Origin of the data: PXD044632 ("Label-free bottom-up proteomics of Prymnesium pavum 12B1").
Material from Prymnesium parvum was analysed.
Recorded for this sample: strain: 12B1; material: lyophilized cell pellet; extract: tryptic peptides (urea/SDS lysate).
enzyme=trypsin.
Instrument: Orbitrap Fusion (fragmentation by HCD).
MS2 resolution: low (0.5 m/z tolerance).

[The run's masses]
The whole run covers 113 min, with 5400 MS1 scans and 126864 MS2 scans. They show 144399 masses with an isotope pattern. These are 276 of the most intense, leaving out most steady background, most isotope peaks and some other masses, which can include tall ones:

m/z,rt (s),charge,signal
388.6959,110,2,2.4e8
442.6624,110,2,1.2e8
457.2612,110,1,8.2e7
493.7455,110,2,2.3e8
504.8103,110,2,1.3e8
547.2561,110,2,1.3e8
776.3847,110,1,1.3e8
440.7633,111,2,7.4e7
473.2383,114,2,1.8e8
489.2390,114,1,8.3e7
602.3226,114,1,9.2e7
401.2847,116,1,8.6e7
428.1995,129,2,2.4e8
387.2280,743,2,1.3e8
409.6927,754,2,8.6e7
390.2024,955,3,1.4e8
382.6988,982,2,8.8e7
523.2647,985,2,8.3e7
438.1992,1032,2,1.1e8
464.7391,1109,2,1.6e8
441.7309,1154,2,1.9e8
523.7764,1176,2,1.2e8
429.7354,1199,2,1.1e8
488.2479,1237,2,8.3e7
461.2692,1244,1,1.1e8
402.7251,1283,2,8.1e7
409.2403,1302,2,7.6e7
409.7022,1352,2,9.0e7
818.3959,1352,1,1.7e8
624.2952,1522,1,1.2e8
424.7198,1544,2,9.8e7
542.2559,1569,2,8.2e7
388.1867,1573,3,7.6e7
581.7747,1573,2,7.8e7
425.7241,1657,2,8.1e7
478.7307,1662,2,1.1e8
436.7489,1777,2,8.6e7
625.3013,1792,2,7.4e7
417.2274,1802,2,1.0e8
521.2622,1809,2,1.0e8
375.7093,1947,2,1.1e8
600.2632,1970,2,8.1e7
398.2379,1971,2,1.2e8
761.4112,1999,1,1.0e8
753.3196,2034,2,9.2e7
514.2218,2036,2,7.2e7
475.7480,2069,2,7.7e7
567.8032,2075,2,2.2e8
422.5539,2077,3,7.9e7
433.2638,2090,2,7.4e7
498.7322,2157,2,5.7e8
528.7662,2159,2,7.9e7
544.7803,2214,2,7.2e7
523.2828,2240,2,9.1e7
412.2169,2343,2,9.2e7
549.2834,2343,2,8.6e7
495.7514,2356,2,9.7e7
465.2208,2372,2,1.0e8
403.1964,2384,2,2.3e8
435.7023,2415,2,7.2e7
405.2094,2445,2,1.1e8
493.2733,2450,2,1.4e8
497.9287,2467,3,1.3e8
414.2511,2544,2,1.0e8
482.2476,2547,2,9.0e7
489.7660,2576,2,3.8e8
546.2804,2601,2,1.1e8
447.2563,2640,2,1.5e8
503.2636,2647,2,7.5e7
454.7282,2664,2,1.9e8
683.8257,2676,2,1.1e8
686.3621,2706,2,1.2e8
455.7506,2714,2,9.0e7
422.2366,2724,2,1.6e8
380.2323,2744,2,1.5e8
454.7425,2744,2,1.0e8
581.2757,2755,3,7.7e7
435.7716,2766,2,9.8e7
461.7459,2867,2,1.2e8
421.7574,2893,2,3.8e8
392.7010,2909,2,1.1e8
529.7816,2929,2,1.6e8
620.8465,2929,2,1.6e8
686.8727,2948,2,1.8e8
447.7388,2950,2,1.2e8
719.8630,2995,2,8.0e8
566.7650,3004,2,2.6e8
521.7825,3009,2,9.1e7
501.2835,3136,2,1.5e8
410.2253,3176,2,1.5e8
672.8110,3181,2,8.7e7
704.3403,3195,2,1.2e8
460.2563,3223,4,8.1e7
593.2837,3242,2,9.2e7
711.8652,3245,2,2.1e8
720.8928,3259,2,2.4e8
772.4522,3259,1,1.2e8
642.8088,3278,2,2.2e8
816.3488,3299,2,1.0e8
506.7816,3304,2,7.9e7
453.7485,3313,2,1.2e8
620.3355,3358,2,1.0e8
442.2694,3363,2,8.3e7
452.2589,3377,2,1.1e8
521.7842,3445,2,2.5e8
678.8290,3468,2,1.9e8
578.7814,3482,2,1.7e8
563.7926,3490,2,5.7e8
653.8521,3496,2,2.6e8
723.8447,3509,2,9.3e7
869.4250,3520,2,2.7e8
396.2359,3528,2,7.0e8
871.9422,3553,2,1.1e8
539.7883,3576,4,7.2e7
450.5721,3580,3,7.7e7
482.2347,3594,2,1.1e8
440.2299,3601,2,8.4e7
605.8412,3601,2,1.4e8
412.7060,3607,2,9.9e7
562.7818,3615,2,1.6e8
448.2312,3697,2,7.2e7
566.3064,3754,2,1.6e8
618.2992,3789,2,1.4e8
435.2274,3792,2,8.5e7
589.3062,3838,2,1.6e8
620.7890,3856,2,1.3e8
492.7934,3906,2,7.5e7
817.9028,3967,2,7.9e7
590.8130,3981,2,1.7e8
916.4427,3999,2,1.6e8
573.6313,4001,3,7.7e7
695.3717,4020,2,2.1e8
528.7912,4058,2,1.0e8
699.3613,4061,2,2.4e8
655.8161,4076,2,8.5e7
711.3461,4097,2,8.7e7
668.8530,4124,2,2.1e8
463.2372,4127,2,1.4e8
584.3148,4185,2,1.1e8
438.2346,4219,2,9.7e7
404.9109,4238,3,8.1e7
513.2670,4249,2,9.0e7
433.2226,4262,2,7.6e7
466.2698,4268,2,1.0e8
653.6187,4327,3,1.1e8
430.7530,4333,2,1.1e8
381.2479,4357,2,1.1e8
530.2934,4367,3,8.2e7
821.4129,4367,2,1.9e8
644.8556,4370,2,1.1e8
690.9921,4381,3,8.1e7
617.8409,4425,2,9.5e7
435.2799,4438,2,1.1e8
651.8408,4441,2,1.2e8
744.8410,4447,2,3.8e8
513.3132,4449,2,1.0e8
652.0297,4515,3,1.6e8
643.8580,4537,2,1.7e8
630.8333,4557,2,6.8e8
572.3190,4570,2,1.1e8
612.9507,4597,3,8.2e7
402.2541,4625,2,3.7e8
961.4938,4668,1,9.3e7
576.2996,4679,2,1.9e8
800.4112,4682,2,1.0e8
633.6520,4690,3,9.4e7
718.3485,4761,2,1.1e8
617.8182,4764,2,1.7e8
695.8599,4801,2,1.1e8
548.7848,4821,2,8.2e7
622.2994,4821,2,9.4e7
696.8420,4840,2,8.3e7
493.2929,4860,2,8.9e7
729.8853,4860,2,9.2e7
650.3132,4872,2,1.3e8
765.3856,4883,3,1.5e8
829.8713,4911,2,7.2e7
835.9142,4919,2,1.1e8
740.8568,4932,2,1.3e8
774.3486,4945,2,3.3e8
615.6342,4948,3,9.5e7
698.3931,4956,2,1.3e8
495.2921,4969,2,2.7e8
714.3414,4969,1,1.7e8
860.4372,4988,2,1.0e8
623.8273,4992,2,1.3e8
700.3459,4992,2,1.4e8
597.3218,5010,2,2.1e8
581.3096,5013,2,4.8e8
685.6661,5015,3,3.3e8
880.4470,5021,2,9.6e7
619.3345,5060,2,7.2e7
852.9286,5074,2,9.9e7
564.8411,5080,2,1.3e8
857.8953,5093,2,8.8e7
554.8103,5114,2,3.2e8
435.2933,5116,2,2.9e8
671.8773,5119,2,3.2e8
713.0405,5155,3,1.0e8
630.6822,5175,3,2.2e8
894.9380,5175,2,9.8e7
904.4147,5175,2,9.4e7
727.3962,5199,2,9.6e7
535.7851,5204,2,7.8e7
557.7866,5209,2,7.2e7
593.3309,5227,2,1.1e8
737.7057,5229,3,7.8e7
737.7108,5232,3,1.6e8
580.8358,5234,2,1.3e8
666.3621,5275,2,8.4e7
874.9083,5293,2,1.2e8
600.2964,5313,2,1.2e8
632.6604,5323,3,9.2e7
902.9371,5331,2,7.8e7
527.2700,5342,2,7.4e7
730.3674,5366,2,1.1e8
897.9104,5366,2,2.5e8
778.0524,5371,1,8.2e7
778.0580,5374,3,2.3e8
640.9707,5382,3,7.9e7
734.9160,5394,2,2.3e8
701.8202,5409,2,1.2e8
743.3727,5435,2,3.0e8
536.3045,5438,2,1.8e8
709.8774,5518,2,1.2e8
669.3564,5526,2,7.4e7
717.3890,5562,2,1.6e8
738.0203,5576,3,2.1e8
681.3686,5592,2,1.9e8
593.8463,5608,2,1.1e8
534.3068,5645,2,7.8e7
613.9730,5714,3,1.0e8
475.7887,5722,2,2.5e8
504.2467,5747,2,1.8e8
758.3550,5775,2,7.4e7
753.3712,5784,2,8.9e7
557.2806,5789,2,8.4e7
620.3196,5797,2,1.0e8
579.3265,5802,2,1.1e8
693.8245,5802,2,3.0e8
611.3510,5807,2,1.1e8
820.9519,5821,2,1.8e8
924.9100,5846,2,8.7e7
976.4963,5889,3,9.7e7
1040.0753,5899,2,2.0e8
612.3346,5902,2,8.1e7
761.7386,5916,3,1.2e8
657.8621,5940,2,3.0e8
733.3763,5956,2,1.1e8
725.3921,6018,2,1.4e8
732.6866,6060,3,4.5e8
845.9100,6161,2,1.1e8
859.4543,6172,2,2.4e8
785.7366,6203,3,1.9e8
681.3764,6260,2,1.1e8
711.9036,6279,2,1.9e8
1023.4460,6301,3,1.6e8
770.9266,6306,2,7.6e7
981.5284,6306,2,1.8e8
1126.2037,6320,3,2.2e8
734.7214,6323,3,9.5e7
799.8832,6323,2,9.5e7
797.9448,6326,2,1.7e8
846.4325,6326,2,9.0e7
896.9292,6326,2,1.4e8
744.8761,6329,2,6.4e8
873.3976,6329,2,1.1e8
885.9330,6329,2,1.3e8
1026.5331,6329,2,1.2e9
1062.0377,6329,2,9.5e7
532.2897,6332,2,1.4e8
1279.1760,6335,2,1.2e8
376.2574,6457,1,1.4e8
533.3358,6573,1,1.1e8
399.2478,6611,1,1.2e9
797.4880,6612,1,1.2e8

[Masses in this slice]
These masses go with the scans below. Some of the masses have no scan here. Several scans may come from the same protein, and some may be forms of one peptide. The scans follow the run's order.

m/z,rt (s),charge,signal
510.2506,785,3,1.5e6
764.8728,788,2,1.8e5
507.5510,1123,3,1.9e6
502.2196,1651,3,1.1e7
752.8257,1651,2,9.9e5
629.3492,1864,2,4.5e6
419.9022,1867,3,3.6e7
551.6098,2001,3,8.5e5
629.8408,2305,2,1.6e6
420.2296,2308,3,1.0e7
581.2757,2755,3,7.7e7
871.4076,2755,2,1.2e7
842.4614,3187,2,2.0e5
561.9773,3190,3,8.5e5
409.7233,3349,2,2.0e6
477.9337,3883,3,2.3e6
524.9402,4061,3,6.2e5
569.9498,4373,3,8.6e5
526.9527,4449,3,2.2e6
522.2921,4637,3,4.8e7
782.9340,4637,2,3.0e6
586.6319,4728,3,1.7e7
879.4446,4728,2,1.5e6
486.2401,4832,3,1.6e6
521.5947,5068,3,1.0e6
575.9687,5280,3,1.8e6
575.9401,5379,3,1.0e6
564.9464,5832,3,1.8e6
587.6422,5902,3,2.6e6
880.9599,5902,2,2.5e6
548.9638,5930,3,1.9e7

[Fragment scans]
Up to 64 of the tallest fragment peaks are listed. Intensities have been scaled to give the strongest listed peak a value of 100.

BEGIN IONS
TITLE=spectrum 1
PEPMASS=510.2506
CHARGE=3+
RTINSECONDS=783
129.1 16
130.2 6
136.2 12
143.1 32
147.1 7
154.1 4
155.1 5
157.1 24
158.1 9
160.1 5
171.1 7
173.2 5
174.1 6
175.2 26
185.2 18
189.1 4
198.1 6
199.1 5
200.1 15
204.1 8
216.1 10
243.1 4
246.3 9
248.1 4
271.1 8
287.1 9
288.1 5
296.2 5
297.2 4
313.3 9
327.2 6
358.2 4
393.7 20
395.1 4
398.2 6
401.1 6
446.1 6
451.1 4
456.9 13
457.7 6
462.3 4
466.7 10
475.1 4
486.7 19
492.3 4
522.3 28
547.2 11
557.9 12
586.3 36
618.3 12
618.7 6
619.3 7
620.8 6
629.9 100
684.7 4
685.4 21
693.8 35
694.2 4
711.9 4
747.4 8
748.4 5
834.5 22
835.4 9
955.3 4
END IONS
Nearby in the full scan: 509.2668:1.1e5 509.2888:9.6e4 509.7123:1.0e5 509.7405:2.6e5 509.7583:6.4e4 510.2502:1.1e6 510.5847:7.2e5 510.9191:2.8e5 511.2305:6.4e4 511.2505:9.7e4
Peaks accounted for: 175.2 (y1+ +R) | 462.3 (y4+ +ASE) | 393.7 (y7++ +RPA) | 522.3 (y10++ +AAD) | 557.9 (y11++ +A) | 586.3 (y12++ +G) | 629.9 (y13++ +S) | 693.8 (y14++ +Q) | 143.1 (b2+ +AA) | 271.1 (b3+ +Q) | 136.2 (b3++) | 358.2 (b4+ +S) | 157.1 (y1-H2O+) | 287.1 (y2-NH3+) | 398.2 (b5-NH3+) | 243.1 (a3+) | 486.7 (y9++ or y15+++)
Peptide candidates:
1) AAQSGAAADRPAASER	near certain, 99%
Protein: EF-hand domain-containing protein (AB1Y20_001298, A0AB34K7X4)

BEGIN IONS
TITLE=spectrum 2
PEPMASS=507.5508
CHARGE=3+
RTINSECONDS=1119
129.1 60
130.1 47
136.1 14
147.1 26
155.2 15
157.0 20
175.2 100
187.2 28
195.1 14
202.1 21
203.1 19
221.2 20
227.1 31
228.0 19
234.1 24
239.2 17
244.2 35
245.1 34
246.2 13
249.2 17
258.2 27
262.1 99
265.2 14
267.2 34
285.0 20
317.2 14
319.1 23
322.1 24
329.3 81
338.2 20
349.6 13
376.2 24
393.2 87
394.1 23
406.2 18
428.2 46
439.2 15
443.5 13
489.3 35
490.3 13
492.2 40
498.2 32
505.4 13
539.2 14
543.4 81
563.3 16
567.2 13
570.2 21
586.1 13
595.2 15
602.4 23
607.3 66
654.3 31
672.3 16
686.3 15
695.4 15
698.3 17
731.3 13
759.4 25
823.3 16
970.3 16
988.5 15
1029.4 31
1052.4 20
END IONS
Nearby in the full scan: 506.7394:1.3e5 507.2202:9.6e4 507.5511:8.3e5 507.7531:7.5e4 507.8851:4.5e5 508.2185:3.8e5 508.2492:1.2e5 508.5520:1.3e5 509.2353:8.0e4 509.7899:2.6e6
Peaks accounted for: 175.2 (y1+ +R) | 322.1 (y2+ +M[Oxidation]) | 492.2 (y4+ +VA) | 607.3 (y5+ +D) | 823.3 (y7+ +SE) | 1052.4 (y9+ +TQ) | 595.2 (y10++ +H) | 695.4 (y12++ +AE) | 570.2 (b5+) | 698.3 (b6+ +Q) | 349.6 (b6++) | 1029.4 (b9+ +SED) | 376.2 (y3-NH3+) | 393.2 (y3+ or b7++)
Peptide candidates:
1) MAEHTQSEDVAM[Oxidation]R	near certain, 99%
Protein: Transketolase (AB1Y20_001619, A0AB34K965)

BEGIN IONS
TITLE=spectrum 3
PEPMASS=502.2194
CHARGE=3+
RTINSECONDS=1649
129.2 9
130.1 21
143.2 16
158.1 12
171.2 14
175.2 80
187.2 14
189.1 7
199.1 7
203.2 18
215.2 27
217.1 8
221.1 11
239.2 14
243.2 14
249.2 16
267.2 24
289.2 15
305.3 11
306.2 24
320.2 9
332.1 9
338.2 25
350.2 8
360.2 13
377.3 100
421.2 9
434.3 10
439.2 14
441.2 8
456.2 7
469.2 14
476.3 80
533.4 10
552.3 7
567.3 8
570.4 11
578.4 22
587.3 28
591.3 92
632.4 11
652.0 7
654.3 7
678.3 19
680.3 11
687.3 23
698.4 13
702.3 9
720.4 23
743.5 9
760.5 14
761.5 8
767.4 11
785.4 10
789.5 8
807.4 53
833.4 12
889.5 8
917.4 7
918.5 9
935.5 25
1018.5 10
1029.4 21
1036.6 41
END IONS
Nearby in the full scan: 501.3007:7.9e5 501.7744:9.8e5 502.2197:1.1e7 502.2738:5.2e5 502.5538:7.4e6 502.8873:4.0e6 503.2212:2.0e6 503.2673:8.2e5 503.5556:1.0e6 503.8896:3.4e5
Against scan 2, this peptide measures about 15.99 Da lighter. Shared peaks include scan 2's b5+, b6+, b9+ and y1+. Shifted by that mass: that scan's y2+ to 306.2, y4+ to 476.3, y5+ to 591.3, y7+ to 807.4, y9+ to 1036.6.
Peaks accounted for: 175.2 (y1+ +R) | 306.2 (y2+ +M) | 377.3 (y3+ +A) | 189.1 (y3++) | 476.3 (y4+ +V) | 591.3 (y5+ +D) | 720.4 (y6+ +E) | 807.4 (y7+ +S) | 935.5 (y8+ +Q) | 1036.6 (y9+ +T) | 587.3 (y10++ +H) | 652.0 (y11++ +E) | 687.3 (y12++ +A) | 203.2 (b2+ +MA) | 332.1 (b3+ +E) | 469.2 (b4+ +H) | 570.4 (b5+ +T) | 698.4 (b6+ +Q) | 785.4 (b7+ +S) | 1029.4 (b9+ +ED) | 158.1 (y1-NH3+) | 360.2 (y3-NH3+) | 917.4 (y8-H2O+) | 918.5 (y8-NH3+) | 552.3 (b5-H2O+) | 680.3 (b6-H2O+) | 767.4 (b7-H2O+) | 441.2 (a4+)
Peptide candidates:
1) MAEHTQSEDVAMR	near certain, 99%
Protein: Transketolase (AB1Y20_001619, A0AB34K965)

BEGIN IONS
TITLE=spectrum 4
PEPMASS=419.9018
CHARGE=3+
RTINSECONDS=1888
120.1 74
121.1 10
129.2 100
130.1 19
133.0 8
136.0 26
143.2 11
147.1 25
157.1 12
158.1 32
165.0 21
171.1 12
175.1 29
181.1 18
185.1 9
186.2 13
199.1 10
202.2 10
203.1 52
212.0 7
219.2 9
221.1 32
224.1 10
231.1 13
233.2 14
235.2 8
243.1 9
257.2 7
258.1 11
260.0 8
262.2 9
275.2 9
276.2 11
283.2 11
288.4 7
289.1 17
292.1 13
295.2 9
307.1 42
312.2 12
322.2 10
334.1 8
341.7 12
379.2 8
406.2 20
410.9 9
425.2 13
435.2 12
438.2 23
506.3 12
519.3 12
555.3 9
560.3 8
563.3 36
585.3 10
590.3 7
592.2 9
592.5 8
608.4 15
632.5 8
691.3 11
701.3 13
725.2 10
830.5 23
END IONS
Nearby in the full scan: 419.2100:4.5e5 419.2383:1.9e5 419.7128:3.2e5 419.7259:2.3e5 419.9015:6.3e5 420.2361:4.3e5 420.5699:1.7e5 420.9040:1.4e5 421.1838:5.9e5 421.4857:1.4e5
Peaks accounted for: 147.1 (y1+ +K) | 307.1 (y2+ +C[Carbamidomethyl]) | 406.2 (y3+ +V) | 519.3 (y4+ +I) | 632.5 (y5+ +L) | 830.5 (y7+ +PT) | 243.1 (b3+ +AGN) | 608.4 (b7-H2O+) | 129.2 (b2+ or y1-H2O+)
Peptide candidates:
1) AGNGKPTLIVC[Carbamidomethyl]K	near certain, 99%
Protein: Transketolase (AB1Y20_001619, A0AB34K965)

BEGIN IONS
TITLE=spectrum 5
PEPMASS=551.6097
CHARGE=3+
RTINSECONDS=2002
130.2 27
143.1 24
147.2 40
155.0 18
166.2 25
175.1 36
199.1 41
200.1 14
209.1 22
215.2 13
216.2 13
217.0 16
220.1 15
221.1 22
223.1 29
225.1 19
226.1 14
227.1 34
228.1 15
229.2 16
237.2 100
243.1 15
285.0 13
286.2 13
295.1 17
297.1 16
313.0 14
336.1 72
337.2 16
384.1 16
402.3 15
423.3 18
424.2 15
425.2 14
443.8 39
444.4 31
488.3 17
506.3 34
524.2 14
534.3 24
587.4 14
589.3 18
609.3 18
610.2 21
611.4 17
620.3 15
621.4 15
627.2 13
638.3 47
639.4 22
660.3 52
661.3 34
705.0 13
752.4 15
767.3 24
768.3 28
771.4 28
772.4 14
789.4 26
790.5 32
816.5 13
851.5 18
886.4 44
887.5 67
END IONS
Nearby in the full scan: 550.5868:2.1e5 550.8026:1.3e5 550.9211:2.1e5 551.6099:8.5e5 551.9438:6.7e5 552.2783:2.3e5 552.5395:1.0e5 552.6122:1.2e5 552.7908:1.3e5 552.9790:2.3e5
Peaks accounted for: 147.2 (y1+ +K) | 589.3 (y5+) | 660.3 (y6+ +A) | 789.4 (y7+ +E) | 886.4 (y8+ +P) | 443.8 (y8++) | 237.2 (b2+ +VH) | 336.1 (b3+ +V) | 423.3 (b4+ +S) | 524.2 (b5+ +T) | 638.3 (b6+ +N) | 767.3 (b7+ +E) | 384.1 (b7++) | 243.1 (y2-NH3+) | 506.3 (b5-H2O+) | 620.3 (b6-H2O+) | 209.1 (a2+) | 639.4 (b6+ iso1)
Peptide candidates:
1) VHVSTNEPEANNTIK	near certain, 99%
Protein: Vacuolar protein sorting-associated protein 26 (AB1Y20_009644, A0AB34K544)

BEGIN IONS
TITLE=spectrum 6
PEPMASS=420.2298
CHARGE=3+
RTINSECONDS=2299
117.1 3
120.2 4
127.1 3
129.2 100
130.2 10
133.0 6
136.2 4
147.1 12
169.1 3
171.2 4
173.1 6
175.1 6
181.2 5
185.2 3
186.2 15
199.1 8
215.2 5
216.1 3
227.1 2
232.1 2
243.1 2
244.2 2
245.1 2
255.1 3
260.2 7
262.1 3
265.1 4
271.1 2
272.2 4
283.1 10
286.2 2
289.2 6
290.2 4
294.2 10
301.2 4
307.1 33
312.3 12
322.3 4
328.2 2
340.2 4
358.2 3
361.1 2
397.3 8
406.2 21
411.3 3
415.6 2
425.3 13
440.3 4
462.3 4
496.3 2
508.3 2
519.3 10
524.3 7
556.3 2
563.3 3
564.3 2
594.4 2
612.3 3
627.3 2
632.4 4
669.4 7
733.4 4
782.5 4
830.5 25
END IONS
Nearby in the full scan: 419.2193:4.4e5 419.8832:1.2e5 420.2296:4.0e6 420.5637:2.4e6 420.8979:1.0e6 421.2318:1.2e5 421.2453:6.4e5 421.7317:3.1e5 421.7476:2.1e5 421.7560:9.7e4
Compared with scan 4, the neutral mass is about 0.98 Da heavier. The peaks in common include scan 4's y1+, y2+, y3+, y4+, y5+ and y7+.
Peaks accounted for: 147.1 (y1+ +K) | 307.1 (y2+ +C[Carbamidomethyl]) | 406.2 (y3+ +V) | 519.3 (y4+ +I) | 632.4 (y5+ +L) | 733.4 (y6+ +T) | 830.5 (y7+ +P) | 594.4 (y11++) | 244.2 (b3+ +AGN[Deamidated]) | 301.2 (b4+ +G) | 627.3 (b7+ +KPT) | 289.2 (y2-H2O+) | 283.1 (b4-H2O+) | 129.2 (b2+ or y1-H2O+)
Peptide candidates:
1) AGN[Deamidated]GKPTLIVC[Carbamidomethyl]K	very likely, 90%
Protein: Transketolase (AB1Y20_001619, A0AB34K965)

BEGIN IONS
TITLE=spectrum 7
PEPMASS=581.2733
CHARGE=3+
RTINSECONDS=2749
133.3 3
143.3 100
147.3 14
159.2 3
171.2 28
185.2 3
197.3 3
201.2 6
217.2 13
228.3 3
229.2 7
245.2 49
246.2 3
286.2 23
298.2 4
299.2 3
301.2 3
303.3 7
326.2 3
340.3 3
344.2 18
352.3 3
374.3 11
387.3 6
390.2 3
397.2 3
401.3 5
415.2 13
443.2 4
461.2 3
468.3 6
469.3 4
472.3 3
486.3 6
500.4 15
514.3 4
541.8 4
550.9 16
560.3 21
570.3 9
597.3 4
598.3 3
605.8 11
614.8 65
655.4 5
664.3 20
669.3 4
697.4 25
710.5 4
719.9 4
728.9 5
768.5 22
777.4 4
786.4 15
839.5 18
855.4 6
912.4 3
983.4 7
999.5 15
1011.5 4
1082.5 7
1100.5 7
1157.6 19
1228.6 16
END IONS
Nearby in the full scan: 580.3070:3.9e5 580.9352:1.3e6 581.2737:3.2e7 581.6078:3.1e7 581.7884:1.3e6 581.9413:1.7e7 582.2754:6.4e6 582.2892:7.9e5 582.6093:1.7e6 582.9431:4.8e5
Peaks accounted for: 147.3 (y1+ +K) | 303.3 (y3+ +GV) | 374.3 (y4+ +A) | 560.3 (y6+ +GE) | 697.4 (y7+ +H) | 768.5 (y8+ +A) | 839.5 (y9+ +A) | 999.5 (y10+ +C[Carbamidomethyl]) | 500.4 (y10++) | 1100.5 (y11+ +T) | 550.9 (y11++) | 1157.6 (y12+ +G) | 1228.6 (y13+ +A) | 614.8 (y13++) | 664.3 (y14++ +V) | 728.9 (y15++ +E) | 786.4 (y16++ +D) | 171.2 (b2+ +GI) | 286.2 (b3+ +D) | 415.2 (b4+ +E) | 514.3 (b5+ +V) | 228.3 (y2-H2O+) | 229.2 (y2-NH3+) | 541.8 (y11-H2O++) | 570.3 (y12-H2O++) | 605.8 (y13-H2O++) | 655.4 (y14-H2O++) | 777.4 (y16-H2O++) | 397.2 (b4-H2O+) | 143.3 (a2+) | 387.3 (a4+)
Peptide candidates:
1) GIDEVAGTC[Carbamidomethyl]AAHGEAGVK	near certain, 99%
Protein: Transketolase (AB1Y20_001619, A0AB34K965)

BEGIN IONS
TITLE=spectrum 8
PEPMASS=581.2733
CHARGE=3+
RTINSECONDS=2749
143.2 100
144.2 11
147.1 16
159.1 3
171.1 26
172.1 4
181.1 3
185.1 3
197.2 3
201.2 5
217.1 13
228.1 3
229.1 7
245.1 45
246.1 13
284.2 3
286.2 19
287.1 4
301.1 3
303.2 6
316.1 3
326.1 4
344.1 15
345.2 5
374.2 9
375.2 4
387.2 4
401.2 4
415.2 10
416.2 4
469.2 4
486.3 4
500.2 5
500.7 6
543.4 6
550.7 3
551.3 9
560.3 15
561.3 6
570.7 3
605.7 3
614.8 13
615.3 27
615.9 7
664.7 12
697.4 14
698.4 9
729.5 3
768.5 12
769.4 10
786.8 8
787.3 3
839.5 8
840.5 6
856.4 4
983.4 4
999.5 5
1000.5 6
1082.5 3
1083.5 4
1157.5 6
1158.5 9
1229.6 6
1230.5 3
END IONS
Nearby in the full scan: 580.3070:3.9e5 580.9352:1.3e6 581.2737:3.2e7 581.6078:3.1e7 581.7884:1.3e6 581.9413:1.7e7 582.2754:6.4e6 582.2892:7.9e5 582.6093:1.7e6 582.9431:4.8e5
Same precursor as scan 7 and at about the same time. The peaks in common include that scan's y9+, y10+, y10++, y11++, y12+, y13++, y14++ and y16++.
Peaks accounted for: 147.1 (y1+ +K) | 246.1 (y2+ +V) | 303.2 (y3+ +G) | 374.2 (y4+ +A) | 560.3 (y6+ +GE) | 697.4 (y7+ +H) | 768.5 (y8+ +A) | 839.5 (y9+ +A) | 999.5 (y10+ +C[Carbamidomethyl]) | 500.2 (y10++) | 551.3 (y11++ +T) | 1157.5 (y12+ +G) | 614.8 (y13++ +A) | 664.7 (y14++ +V) | 786.8 (y16++ +DE) | 171.1 (b2+ +GI) | 286.2 (b3+ +D) | 415.2 (b4+ +E) | 229.1 (y2-NH3+) | 543.4 (y6-NH3+) | 1082.5 (y11-H2O+) | 1083.5 (y11-NH3+) | 143.2 (a2+) | 561.3 (y6+ iso1)
Peptide candidates:
1) GIDEVAGTC[Carbamidomethyl]AAHGEAGVK	near certain, 99%
Protein: Transketolase (AB1Y20_001619, A0AB34K965)

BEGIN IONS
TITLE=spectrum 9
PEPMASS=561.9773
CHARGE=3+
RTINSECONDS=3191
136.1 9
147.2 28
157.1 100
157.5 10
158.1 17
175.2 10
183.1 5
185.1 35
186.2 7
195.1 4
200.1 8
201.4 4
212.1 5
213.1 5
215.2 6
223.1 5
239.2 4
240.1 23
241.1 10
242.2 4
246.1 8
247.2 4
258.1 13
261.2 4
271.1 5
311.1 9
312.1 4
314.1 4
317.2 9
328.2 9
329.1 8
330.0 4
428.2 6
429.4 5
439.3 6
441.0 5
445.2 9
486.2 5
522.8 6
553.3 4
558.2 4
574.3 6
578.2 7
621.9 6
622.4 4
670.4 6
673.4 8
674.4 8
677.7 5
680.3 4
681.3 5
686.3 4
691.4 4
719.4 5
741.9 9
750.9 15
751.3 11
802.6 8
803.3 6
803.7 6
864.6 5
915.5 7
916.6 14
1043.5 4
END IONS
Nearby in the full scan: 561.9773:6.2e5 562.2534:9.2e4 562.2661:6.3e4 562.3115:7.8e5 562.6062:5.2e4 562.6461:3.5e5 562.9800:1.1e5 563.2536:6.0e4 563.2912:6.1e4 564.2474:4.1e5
Peaks accounted for: 147.2 (y1+ +K) | 246.1 (y2+ +V) | 317.2 (y3+ +A) | 445.2 (y4+ +Q) | 574.3 (y5+ +E) | 673.4 (y6+ +V) | 915.5 (y8+ +LE) | 621.9 (y11++ +AQK) | 750.9 (y13++ +EQ) | 185.1 (b2+ +AI) | 157.1 (a2+) | 741.9 (y13-NH3++ or y13-H2O++)
Peptide candidates:
1) AIEQAQKLEVEQAVK	near certain, 99%
Protein: pyruvate dehydrogenase (acetyl-transferring) (AB1Y20_009857, A0AB34K396)

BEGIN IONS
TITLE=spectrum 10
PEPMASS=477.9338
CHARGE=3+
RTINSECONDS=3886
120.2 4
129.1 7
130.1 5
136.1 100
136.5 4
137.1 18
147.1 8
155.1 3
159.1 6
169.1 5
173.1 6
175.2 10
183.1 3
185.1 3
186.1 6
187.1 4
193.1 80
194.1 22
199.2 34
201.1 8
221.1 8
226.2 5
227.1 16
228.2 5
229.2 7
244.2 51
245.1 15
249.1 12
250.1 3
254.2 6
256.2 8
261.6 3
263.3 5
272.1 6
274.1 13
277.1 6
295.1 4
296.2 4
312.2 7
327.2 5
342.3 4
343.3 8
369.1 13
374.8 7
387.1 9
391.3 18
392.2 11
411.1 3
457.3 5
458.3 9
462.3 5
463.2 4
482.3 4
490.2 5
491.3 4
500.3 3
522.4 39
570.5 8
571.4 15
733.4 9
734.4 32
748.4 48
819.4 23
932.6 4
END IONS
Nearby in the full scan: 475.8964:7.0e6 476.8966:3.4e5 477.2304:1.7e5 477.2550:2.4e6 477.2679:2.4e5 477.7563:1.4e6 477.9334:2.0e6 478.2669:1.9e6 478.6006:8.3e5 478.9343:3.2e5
Peaks accounted for: 175.2 (y1+ +R) | 312.2 (y2+ +H) | 522.4 (y4+ +PI) | 261.6 (y4++) | 748.4 (y6+ +PE) | 374.8 (y6++) | 819.4 (y7+ +A) | 274.1 (y7+++) | 932.6 (y8+ +I) | 227.1 (b2+ +IL) | 342.3 (b3+ +D) | 500.3 (b5+ +AS) | 391.3 (b8++ +IAP) | 482.3 (b5-H2O+) | 199.2 (a2+)
Peptide candidates:
1) ILDASIAPEPIHR	near certain, 99%
Protein: Tr-type G domain-containing protein (AB1Y20_002218, A0AB34JAH3)

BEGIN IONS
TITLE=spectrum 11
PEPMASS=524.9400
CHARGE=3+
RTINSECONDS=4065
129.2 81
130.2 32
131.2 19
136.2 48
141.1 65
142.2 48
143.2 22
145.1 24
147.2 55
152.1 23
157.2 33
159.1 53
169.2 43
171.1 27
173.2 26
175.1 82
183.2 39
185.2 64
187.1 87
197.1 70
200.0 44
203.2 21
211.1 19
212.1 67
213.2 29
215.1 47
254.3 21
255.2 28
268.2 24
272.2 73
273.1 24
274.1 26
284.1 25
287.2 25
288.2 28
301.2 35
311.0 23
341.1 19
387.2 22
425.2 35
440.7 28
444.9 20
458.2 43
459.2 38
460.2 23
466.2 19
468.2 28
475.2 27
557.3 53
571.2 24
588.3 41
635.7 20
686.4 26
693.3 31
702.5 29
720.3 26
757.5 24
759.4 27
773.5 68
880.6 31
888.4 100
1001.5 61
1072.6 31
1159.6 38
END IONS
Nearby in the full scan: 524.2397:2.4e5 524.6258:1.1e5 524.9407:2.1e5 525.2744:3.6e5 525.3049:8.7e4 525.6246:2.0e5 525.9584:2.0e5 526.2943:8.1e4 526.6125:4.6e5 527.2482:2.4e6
Peaks accounted for: 175.1 (y1+ +R) | 288.2 (y2+ +L) | 425.2 (y3+ +H) | 588.3 (y4+ +Y) | 773.5 (y6+ +AN) | 888.4 (y7+ +D) | 444.9 (y7++) | 1001.5 (y8+ +L) | 1072.6 (y9+ +A) | 1159.6 (y10+ +S) | 215.1 (b2+ +LT) | 268.2 (b3-H2O+) | 187.1 (a2+) | 387.2 (y6++ or y10+++) | 571.2 (y4-NH3+ or y10-H2O++) | 136.2 (Y immonium)
Peptide candidates:
1) LTAQSALDANYHLR	near certain, 99%
Protein: SecA DEAD-like N-terminal domain-containing protein (AB1Y20_003044, A0AB34J9Q0)

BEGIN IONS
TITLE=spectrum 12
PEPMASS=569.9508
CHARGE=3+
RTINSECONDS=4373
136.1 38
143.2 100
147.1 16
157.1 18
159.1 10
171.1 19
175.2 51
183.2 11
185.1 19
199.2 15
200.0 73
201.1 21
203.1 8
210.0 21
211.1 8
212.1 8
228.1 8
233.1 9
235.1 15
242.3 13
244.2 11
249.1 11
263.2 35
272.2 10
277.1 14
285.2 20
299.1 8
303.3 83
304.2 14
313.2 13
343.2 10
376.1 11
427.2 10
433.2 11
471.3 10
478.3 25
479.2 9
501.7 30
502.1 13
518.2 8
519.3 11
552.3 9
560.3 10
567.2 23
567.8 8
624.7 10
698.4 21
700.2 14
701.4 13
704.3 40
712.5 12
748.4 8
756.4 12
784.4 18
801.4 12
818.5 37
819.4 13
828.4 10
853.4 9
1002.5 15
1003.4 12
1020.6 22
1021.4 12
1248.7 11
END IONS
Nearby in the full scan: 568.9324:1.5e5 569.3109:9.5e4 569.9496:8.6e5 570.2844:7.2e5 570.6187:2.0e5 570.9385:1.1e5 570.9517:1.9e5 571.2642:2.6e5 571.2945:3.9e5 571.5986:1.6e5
Peaks accounted for: 175.2 (y1+ +R) | 303.3 (y2+ +K) | 519.3 (y4+ +TD) | 704.3 (y6+ +GQ) | 818.5 (y7+ +N) | 1020.6 (y8+ +W[Oxidation]) | 567.2 (y9++ +L) | 1248.7 (y10+ +D) | 624.7 (y10++) | 698.4 (y11++ +F) | 143.2 (b2+ +AA) | 200.0 (b3+ +G) | 313.2 (b4+ +L) | 801.4 (y7-NH3+) | 285.2 (y2-H2O+ or a4+) | 819.4 (y7+ iso1) | 1021.4 (y8+ iso1)
Peptide candidates:
1) AAGLFDLW[Oxidation]NGQTDKR	likely, 75%
Protein: Light harvesting protein (AB1Y20_008348, A0AB34IR02), if the peptide is right

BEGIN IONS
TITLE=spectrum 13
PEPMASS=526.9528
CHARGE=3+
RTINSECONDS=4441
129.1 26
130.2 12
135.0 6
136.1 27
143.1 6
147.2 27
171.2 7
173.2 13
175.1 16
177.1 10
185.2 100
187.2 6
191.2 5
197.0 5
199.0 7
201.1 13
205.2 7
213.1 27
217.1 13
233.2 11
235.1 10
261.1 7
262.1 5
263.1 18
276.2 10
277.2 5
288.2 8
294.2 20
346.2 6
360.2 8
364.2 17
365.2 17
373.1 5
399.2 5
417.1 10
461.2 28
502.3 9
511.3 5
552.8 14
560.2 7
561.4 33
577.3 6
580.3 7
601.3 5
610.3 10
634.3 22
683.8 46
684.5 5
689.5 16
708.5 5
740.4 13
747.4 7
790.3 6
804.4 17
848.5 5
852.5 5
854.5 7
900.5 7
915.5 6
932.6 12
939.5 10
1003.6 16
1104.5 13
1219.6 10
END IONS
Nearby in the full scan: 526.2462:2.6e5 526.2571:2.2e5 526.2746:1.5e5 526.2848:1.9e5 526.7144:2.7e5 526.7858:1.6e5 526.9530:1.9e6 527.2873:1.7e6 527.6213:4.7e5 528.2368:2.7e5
Peaks accounted for: 147.2 (y1+ +K) | 294.2 (y2+ +F) | 365.2 (y3+ +A) | 561.4 (y5+ +PV) | 689.5 (y6+ +K) | 804.4 (y7+ +D) | 932.6 (y8+ +Q) | 1003.6 (y9+ +A) | 502.3 (y9++) | 1104.5 (y10+ +T) | 552.8 (y10++) | 1219.6 (y11+ +D) | 610.3 (y11++) | 683.8 (y12++ +F) | 740.4 (y13++ +L) | 213.1 (b2+ +VL) | 360.2 (b3+ +F) | 129.1 (y1-H2O+) | 276.2 (y2-H2O+) | 185.2 (a2+)
Peptide candidates:
1) VLFDTAQDKPVAFK	near certain, 99%
Protein: peptidylprolyl isomerase (AB1Y20_003347, A0AB34JBN2)

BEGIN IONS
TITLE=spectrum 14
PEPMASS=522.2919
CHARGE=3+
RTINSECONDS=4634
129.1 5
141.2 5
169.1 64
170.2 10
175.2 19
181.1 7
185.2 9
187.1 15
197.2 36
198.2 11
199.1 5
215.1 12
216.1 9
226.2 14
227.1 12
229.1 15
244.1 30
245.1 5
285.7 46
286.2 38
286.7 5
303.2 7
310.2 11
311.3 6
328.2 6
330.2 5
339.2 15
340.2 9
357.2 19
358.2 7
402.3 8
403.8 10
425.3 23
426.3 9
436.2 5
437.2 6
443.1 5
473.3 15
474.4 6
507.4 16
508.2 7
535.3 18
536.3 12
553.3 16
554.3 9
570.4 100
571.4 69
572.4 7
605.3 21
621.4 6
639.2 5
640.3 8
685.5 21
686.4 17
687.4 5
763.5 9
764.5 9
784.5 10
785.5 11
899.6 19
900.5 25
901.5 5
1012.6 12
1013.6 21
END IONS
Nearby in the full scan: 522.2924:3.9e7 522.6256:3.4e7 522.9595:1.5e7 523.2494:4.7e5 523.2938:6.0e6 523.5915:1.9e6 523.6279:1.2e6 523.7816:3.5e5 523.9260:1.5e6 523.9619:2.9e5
Peaks accounted for: 175.2 (y1+ +R) | 303.2 (y2+ +K) | 402.3 (y3+ +V) | 473.3 (y4+ +A) | 570.4 (y5+ +P) | 285.7 (y5++) | 685.5 (y6+ +D) | 784.5 (y7+ +V) | 899.6 (y8+ +D) | 1012.6 (y9+ +I) | 605.3 (y11++ +PV) | 403.8 (y11+++) | 244.1 (b2+ +QD) | 357.2 (b3+ +L) | 553.3 (b5+ +PV) | 226.2 (b2-H2O+) | 339.2 (b3-H2O+) | 436.2 (b4-H2O+) | 437.2 (b4-NH3+) | 535.3 (b5-H2O+) | 763.5 (b7-H2O+) | 474.4 (y4+ iso1)
Peptide candidates:
1) QDLPVIDVDPAVKR	near certain, 99%
Protein: Transketolase (AB1Y20_001619, A0AB34K965)

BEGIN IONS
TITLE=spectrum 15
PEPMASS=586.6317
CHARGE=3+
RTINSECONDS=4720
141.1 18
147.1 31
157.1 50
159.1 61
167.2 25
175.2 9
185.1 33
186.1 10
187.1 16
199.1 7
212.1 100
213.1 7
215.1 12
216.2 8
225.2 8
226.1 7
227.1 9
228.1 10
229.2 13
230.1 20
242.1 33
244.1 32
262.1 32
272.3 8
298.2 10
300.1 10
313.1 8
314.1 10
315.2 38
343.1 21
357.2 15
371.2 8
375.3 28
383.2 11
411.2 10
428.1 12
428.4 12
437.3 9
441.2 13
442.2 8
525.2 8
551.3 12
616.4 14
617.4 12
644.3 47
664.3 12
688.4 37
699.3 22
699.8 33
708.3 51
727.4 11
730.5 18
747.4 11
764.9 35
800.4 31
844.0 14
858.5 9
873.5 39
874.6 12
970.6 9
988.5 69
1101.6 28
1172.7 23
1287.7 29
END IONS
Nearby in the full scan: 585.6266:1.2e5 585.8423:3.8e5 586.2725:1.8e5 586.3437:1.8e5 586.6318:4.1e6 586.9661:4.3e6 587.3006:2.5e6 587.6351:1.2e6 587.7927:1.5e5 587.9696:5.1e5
Peaks accounted for: 147.1 (y1+ +K) | 262.1 (y2+ +D) | 375.3 (y3+ +L) | 688.4 (y6+ +TPD) | 873.5 (y8+ +GK) | 437.3 (y8++) | 988.5 (y9+ +D) | 1101.6 (y10+ +I) | 551.3 (y10++) | 1172.7 (y11+ +A) | 1287.7 (y12+ +D) | 644.3 (y12++) | 708.3 (y13++ +Q) | 764.9 (y14++ +L) | 800.4 (y15++ +A) | 844.0 (y16++ +S) | 159.1 (b2+ +AS) | 230.1 (b3+ +A) | 343.1 (b4+ +L) | 244.1 (y2-H2O+) | 357.2 (y3-H2O+) | 428.4 (y8-H2O++) | 699.3 (y13-H2O++) | 141.1 (b2-H2O+) | 212.1 (b3-H2O+) | 874.6 (y8+ iso1)
Peptide candidates:
1) ASALQDAIDGKTPDLDK	near certain, 99%
Protein: Transketolase (AB1Y20_001619, A0AB34K965)

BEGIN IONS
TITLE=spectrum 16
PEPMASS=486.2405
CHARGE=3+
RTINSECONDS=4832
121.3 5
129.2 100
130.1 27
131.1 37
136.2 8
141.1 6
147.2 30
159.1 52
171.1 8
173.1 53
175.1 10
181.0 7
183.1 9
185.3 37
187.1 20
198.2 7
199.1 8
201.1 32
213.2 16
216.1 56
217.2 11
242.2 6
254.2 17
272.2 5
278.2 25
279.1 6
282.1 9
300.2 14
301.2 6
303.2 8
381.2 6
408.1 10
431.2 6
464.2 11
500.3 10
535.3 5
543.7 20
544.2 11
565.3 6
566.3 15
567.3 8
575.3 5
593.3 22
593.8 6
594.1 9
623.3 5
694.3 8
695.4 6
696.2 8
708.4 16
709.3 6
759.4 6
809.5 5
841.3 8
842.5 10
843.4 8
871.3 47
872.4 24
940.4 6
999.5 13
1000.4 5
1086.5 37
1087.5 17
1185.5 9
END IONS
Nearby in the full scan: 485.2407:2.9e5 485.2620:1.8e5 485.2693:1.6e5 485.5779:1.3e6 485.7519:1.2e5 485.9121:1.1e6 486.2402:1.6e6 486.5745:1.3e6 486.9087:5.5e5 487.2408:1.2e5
Peaks accounted for: 147.2 (y1+ +K) | 278.2 (y2+ +M) | 464.2 (y3+ +W) | 593.3 (y4+ +E) | 708.4 (y5+ +D) | 871.3 (y6+ +Y) | 999.5 (y7+ +K) | 500.3 (y7++) | 1086.5 (y8+ +S) | 543.7 (y8++) | 1185.5 (y9+ +V) | 593.8 (y9++) | 272.2 (b3+ +ASL) | 129.2 (y1-H2O+) | 575.3 (y4-H2O+) | 141.1 (b2-H2O+) | 254.2 (b3-H2O+) | 131.1 (a2+) | 136.2 (Y immonium) | 709.3 (y5+ iso1) | 872.4 (y6+ iso1) | 1000.4 (y7+ iso1) | 1087.5 (y8+ iso1)
Peptide candidates:
1) ASLVSKYDEWMK	near certain, 99%
Protein: Transketolase (AB1Y20_001619, A0AB34K965)

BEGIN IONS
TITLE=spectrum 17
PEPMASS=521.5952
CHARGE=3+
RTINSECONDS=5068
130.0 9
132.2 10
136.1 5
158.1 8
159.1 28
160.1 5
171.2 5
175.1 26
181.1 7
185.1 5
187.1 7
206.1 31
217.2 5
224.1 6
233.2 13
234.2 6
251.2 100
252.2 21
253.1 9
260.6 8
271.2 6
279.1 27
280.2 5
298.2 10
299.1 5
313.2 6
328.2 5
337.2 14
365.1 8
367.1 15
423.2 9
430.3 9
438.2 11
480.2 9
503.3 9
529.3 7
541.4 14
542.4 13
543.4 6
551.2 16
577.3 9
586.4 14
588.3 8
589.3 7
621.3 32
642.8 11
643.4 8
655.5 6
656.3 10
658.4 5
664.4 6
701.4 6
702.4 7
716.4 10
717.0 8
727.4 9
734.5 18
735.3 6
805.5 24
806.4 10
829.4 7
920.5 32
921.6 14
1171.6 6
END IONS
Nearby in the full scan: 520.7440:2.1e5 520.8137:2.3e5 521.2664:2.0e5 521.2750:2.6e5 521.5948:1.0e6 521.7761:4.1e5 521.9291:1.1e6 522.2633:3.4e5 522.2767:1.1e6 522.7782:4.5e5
Peaks accounted for: 175.1 (y1+ +R) | 423.2 (y3+ +TF) | 260.6 (y4++ +P) | 621.3 (y5+ +T) | 734.5 (y6+ +L) | 805.5 (y7+ +A) | 920.5 (y8+ +D) | 529.3 (y9++ +H) | 1171.6 (y11+ +GG) | 586.4 (y11++) | 642.8 (y12++ +L) | 716.4 (y13++ +F) | 279.1 (b2+ +MF) | 829.4 (b8+) | 158.1 (y1-NH3+) | 503.3 (y4-NH3+) | 577.3 (y11-H2O++) | 251.2 (a2+) | 735.3 (y6+ iso1) | 806.4 (y7+ iso1) | 921.6 (y8+ iso1)
Peptide candidates:
1) MFLGGHDALTPTFR	near certain, 99%
Protein: Vacuolar protein sorting-associated protein 26 (AB1Y20_009644, A0AB34K544)

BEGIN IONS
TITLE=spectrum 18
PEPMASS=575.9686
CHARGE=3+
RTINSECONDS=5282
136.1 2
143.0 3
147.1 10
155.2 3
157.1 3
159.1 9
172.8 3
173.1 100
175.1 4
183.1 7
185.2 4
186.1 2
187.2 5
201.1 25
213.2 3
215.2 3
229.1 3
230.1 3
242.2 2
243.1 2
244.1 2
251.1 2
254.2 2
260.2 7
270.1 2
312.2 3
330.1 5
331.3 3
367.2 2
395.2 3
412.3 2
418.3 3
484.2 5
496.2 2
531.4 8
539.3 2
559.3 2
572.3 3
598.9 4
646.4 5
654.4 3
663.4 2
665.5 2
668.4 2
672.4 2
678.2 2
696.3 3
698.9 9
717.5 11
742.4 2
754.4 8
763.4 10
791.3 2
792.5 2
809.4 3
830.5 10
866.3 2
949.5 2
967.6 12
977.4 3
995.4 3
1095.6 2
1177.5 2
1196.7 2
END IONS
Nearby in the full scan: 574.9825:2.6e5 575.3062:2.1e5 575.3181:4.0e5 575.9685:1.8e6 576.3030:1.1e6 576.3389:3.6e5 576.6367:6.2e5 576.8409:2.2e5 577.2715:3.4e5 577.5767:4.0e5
Peaks accounted for: 147.1 (y1+ +K) | 260.2 (y2+ +L) | 418.3 (y4+ +SA) | 531.4 (y5+ +L) | 646.4 (y6+ +D) | 717.5 (y7+ +A) | 830.5 (y8+ +L) | 967.6 (y9+ +H) | 484.2 (y9++) | 1095.6 (y10+ +Q) | 1196.7 (y11+ +T) | 663.4 (y12++ +E) | 763.4 (y14++ +EA) | 201.1 (b2+ +SL) | 330.1 (b3+ +E) | 242.2 (y2-H2O+) | 243.1 (y2-NH3+) | 754.4 (y14-H2O++) | 183.1 (b2-H2O+) | 312.2 (b3-H2O+) | 742.4 (b7-NH3+) | 173.1 (a2+)
Peptide candidates:
1) SLEAETQHLADLSALK	near certain, 99%
Protein: ACB domain-containing protein (AB1Y20_017153, A0AB34IBQ0)

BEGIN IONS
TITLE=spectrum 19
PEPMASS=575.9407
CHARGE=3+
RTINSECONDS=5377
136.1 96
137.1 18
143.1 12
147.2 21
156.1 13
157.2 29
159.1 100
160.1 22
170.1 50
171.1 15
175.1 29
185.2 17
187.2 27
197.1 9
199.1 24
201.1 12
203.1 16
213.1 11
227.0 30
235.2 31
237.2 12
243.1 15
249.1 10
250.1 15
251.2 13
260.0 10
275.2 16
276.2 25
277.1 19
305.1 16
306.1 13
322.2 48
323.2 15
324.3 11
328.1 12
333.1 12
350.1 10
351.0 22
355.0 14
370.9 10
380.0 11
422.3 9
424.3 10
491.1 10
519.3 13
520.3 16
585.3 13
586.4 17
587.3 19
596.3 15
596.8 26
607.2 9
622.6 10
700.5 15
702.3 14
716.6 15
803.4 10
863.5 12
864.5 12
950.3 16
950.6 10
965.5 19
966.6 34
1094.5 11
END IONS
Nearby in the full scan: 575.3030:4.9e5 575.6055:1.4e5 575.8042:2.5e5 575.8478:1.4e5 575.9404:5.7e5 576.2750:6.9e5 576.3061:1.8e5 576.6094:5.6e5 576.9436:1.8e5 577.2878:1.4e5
Peaks accounted for: 147.2 (y1+ +K) | 275.2 (y2+ +K) | 422.3 (y3+ +F) | 585.3 (y4+ +Y) | 700.5 (y5+ +D) | 350.1 (b2+ +WY) | 322.2 (a2+) | 863.5 (y6+ or b7+) | 136.1 (Y immonium) | 159.1 (W immonium)
Peptide candidates:
1) WYVSPETYDYFKK	near certain, 99%
Protein: Transketolase (AB1Y20_001619, A0AB34K965)

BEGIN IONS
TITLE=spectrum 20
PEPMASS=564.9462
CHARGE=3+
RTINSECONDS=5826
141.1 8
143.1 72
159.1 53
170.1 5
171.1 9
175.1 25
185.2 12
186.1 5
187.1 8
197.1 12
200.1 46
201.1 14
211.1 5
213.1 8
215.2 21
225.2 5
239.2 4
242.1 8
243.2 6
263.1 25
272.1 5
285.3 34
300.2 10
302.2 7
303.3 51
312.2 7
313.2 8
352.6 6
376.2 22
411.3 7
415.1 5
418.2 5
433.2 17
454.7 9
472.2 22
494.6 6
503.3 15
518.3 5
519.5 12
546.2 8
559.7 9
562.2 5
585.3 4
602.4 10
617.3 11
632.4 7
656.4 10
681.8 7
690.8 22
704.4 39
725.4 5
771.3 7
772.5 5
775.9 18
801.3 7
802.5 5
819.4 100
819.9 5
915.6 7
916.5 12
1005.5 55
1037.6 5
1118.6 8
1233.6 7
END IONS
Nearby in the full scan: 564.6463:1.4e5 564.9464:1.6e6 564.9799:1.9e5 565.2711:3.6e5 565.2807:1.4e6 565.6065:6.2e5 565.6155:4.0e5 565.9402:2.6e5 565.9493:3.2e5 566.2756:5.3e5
Peaks accounted for: 175.1 (y1+ +R) | 303.3 (y2+ +K) | 418.2 (y3+ +D) | 519.5 (y4+ +T) | 704.4 (y6+ +GQ) | 352.6 (y6++) | 819.4 (y7+ +N[Deamidated]) | 1005.5 (y8+ +W) | 503.3 (y8++) | 1118.6 (y9+ +L) | 559.7 (y9++) | 1233.6 (y10+ +D) | 617.3 (y10++) | 690.8 (y11++ +F) | 775.9 (y13++ +GL) | 143.1 (b2+ +AA) | 200.1 (b3+ +G) | 313.2 (b4+ +L) | 285.3 (y2-H2O+) | 681.8 (y11-H2O++) | 159.1 (W immonium)
Peptide candidates:
1) AAGLFDLWN[Deamidated]GQTDKR	near certain, 99%
Protein: Light harvesting protein (AB1Y20_008348, A0AB34IR02)

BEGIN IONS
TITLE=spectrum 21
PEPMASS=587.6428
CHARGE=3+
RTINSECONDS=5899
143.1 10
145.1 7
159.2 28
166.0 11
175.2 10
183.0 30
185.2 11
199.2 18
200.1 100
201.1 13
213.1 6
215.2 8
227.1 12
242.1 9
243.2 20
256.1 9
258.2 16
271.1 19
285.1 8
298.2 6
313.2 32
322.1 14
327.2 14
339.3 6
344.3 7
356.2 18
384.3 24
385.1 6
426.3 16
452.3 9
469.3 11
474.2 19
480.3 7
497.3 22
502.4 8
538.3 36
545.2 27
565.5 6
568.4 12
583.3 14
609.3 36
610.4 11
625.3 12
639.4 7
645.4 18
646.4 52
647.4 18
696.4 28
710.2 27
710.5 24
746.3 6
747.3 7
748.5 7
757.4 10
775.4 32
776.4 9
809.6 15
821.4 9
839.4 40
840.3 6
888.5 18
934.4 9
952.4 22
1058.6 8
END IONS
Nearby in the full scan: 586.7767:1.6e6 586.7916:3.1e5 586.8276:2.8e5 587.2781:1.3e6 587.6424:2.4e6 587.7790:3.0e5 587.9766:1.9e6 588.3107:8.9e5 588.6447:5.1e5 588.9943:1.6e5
Peaks accounted for: 175.2 (y1+ +R) | 322.1 (y2+ +M[Oxidation]) | 538.3 (y4+ +SE) | 609.3 (y5+ +A) | 710.2 (y6+ +T) | 839.4 (y7+ +E) | 952.4 (y8+ +I) | 200.1 (b2+ +AQ) | 313.2 (b3+ +I) | 426.3 (b4+ +L) | 497.3 (b5+ +A) | 568.4 (b6+ +A) | 639.4 (b7+ +A) | 696.4 (b8+ +G) | 809.6 (b9+ +I) | 821.4 (y7-H2O+) | 934.4 (y8-H2O+) | 183.0 (b2-NH3+) | 480.3 (b5-NH3+) | 285.1 (a3+ or b6++) | 610.4 (y5+ iso1) | 840.3 (y7+ iso1)
Peptide candidates:
1) AQILAAAGIIETASEM[Oxidation]R	near certain, 99%
Protein: Uncharacterized protein (AB1Y20_018575, A0AB34JQB4)

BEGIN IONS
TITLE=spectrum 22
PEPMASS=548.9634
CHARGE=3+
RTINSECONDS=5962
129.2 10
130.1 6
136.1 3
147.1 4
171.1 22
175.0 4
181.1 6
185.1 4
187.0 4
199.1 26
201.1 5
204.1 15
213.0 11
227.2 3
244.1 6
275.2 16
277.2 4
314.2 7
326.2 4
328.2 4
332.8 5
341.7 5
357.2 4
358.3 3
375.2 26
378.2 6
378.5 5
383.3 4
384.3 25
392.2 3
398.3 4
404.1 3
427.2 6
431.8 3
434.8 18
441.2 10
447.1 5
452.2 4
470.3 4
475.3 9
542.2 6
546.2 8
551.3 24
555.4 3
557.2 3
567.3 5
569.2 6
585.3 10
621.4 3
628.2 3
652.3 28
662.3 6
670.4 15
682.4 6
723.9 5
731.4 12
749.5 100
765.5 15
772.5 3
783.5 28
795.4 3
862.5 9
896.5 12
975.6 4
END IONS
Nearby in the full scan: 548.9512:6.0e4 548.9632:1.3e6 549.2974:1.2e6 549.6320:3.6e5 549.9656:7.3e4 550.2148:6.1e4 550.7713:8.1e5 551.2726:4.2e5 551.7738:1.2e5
Peaks accounted for: 147.1 (y1+ +K) | 204.1 (y2+ +G) | 275.2 (y3+ +A) | 551.3 (y5+ +FE) | 652.3 (y6+ +T) | 749.5 (y7+ +P) | 375.2 (y7++) | 862.5 (y8+ +I) | 431.8 (y8++) | 723.9 (y13++) | 772.5 (y14++ +P) | 199.1 (b2+ +TP) | 314.2 (b3+ +D) | 427.2 (b4+ +L) | 542.2 (b5+ +D) | 670.4 (b6+ +K) | 783.5 (b7+ +L) | 392.2 (b7++) | 896.5 (b8+ +I) | 621.4 (b11++ +PTF) | 731.4 (y7-H2O+) | 181.1 (b2-H2O+) | 765.5 (b7-H2O+) | 171.1 (a2+) | 129.2 (y1-H2O+ or y3-H2O++)
Peptide candidates:
1) TPDLDKLIPTFEAGK	near certain, 99%
Protein: Transketolase (AB1Y20_001619, A0AB34K965)

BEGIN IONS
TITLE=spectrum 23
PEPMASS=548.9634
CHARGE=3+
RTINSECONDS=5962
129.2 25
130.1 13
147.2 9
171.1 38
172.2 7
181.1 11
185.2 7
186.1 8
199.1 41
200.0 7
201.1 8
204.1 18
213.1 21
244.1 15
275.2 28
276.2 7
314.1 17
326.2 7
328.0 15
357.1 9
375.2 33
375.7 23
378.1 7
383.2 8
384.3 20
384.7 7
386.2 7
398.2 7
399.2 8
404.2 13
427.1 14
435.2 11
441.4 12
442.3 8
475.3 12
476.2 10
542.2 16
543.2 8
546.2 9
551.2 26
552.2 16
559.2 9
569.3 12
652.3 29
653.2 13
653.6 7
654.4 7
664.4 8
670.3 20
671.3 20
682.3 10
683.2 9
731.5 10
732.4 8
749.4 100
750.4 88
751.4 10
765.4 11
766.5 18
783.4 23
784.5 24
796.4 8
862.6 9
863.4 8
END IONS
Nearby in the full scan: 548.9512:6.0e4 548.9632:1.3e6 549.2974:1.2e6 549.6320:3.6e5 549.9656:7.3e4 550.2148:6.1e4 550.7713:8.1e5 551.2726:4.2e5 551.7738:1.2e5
The same precursor as scan 22 and at about the same time. Recurring here: scan 22's y1+, y2+, y3+, y5+, y6+, y7+, y7++ and y8+.
Peaks accounted for: 147.2 (y1+ +K) | 204.1 (y2+ +G) | 275.2 (y3+ +A) | 404.2 (y4+ +E) | 551.2 (y5+ +F) | 652.3 (y6+ +T) | 749.4 (y7+ +P) | 375.2 (y7++) | 862.6 (y8+ +I) | 199.1 (b2+ +TP) | 314.1 (b3+ +D) | 427.1 (b4+ +L) | 542.2 (b5+ +D) | 670.3 (b6+ +K) | 783.4 (b7+ +L) | 186.1 (y2-H2O+) | 386.2 (y4-H2O+) | 181.1 (b2-H2O+) | 765.4 (b7-H2O+) | 383.2 (b7-H2O++) | 171.1 (a2+) | 399.2 (a4+) | 653.2 (y6+ iso1)
Peptide candidates:
1) TPDLDKLIPTFEAGK	near certain, 99%
Protein: Transketolase (AB1Y20_001619, A0AB34K965)

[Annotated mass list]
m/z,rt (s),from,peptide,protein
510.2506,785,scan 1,AAQSGAAADRPAASER,EF-hand domain-containing protein (A0AB34K7X4)
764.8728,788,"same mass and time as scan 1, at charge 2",AAQSGAAADRPAASER,EF-hand domain-containing protein (A0AB34K7X4)
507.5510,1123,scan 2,MAEHTQSEDVAM[Oxidation]R,Transketolase (A0AB34K965)
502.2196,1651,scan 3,MAEHTQSEDVAMR,Transketolase (A0AB34K965)
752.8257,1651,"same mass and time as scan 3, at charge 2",MAEHTQSEDVAMR,Transketolase (A0AB34K965)
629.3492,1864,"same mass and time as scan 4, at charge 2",AGNGKPTLIVC[Carbamidomethyl]K,Transketolase (A0AB34K965)
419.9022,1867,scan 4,AGNGKPTLIVC[Carbamidomethyl]K,Transketolase (A0AB34K965)
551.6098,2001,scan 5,VHVSTNEPEANNTIK,Vacuolar protein sorting-associated protein 26 (A0AB34K544)
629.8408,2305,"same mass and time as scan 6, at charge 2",AGN[Deamidated]GKPTLIVC[Carbamidomethyl]K,Transketolase (A0AB34K965)
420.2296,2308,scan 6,AGN[Deamidated]GKPTLIVC[Carbamidomethyl]K,Transketolase (A0AB34K965)
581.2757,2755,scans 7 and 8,GIDEVAGTC[Carbamidomethyl]AAHGEAGVK,Transketolase (A0AB34K965)
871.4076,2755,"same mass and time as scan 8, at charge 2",GIDEVAGTC[Carbamidomethyl]AAHGEAGVK,Transketolase (A0AB34K965)
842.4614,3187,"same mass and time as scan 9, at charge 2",AIEQAQKLEVEQAVK,pyruvate dehydrogenase (acetyl-transferring) (A0AB34K396)
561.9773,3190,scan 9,AIEQAQKLEVEQAVK,pyruvate dehydrogenase (acetyl-transferring) (A0AB34K396)
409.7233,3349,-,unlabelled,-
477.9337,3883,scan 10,ILDASIAPEPIHR,Tr-type G domain-containing protein (A0AB34JAH3)
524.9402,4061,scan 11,LTAQSALDANYHLR,SecA DEAD-like N-terminal domain-containing protein (A0AB34J9Q0)
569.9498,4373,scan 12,AAGLFDLW[Oxidation]NGQTDKR (uncertain),"Light harvesting protein (A0AB34IR02), if the peptide is right"
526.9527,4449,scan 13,VLFDTAQDKPVAFK,peptidylprolyl isomerase (A0AB34JBN2)
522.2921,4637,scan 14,QDLPVIDVDPAVKR,Transketolase (A0AB34K965)
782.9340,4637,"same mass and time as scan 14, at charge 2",QDLPVIDVDPAVKR,Transketolase (A0AB34K965)
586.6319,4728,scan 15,ASALQDAIDGKTPDLDK,Transketolase (A0AB34K965)
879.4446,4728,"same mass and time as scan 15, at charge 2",ASALQDAIDGKTPDLDK,Transketolase (A0AB34K965)
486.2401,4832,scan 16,ASLVSKYDEWMK,Transketolase (A0AB34K965)
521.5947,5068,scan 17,MFLGGHDALTPTFR,Vacuolar protein sorting-associated protein 26 (A0AB34K544)
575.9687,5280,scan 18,SLEAETQHLADLSALK,ACB domain-containing protein (A0AB34IBQ0)
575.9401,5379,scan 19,WYVSPETYDYFKK,Transketolase (A0AB34K965)
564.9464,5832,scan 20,AAGLFDLWN[Deamidated]GQTDKR,Light harvesting protein (A0AB34IR02)
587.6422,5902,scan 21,AQILAAAGIIETASEM[Oxidation]R,Uncharacterized protein (A0AB34JQB4)
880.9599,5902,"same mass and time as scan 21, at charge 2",AQILAAAGIIETASEM[Oxidation]R,Uncharacterized protein (A0AB34JQB4)
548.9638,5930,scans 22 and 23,TPDLDKLIPTFEAGK,Transketolase (A0AB34K965)

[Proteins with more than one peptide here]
- Scans 2, 3, 4, 6, 7, 8, 14, 15, 16, 19, 22 and 23: 8 peptides of Transketolase (AB1Y20_001619, A0AB34K965). These scans cover residues 238-250, 278-289, 295-312, 328-340, 343-354, 367-392 and 561-574 of its 697 residues.
- Scans 5 and 17: 2 peptides of Vacuolar protein sorting-associated protein 26 (AB1Y20_009644, A0AB34K544). These scans cover residues 154-168 and 253-266 of its 301 residues.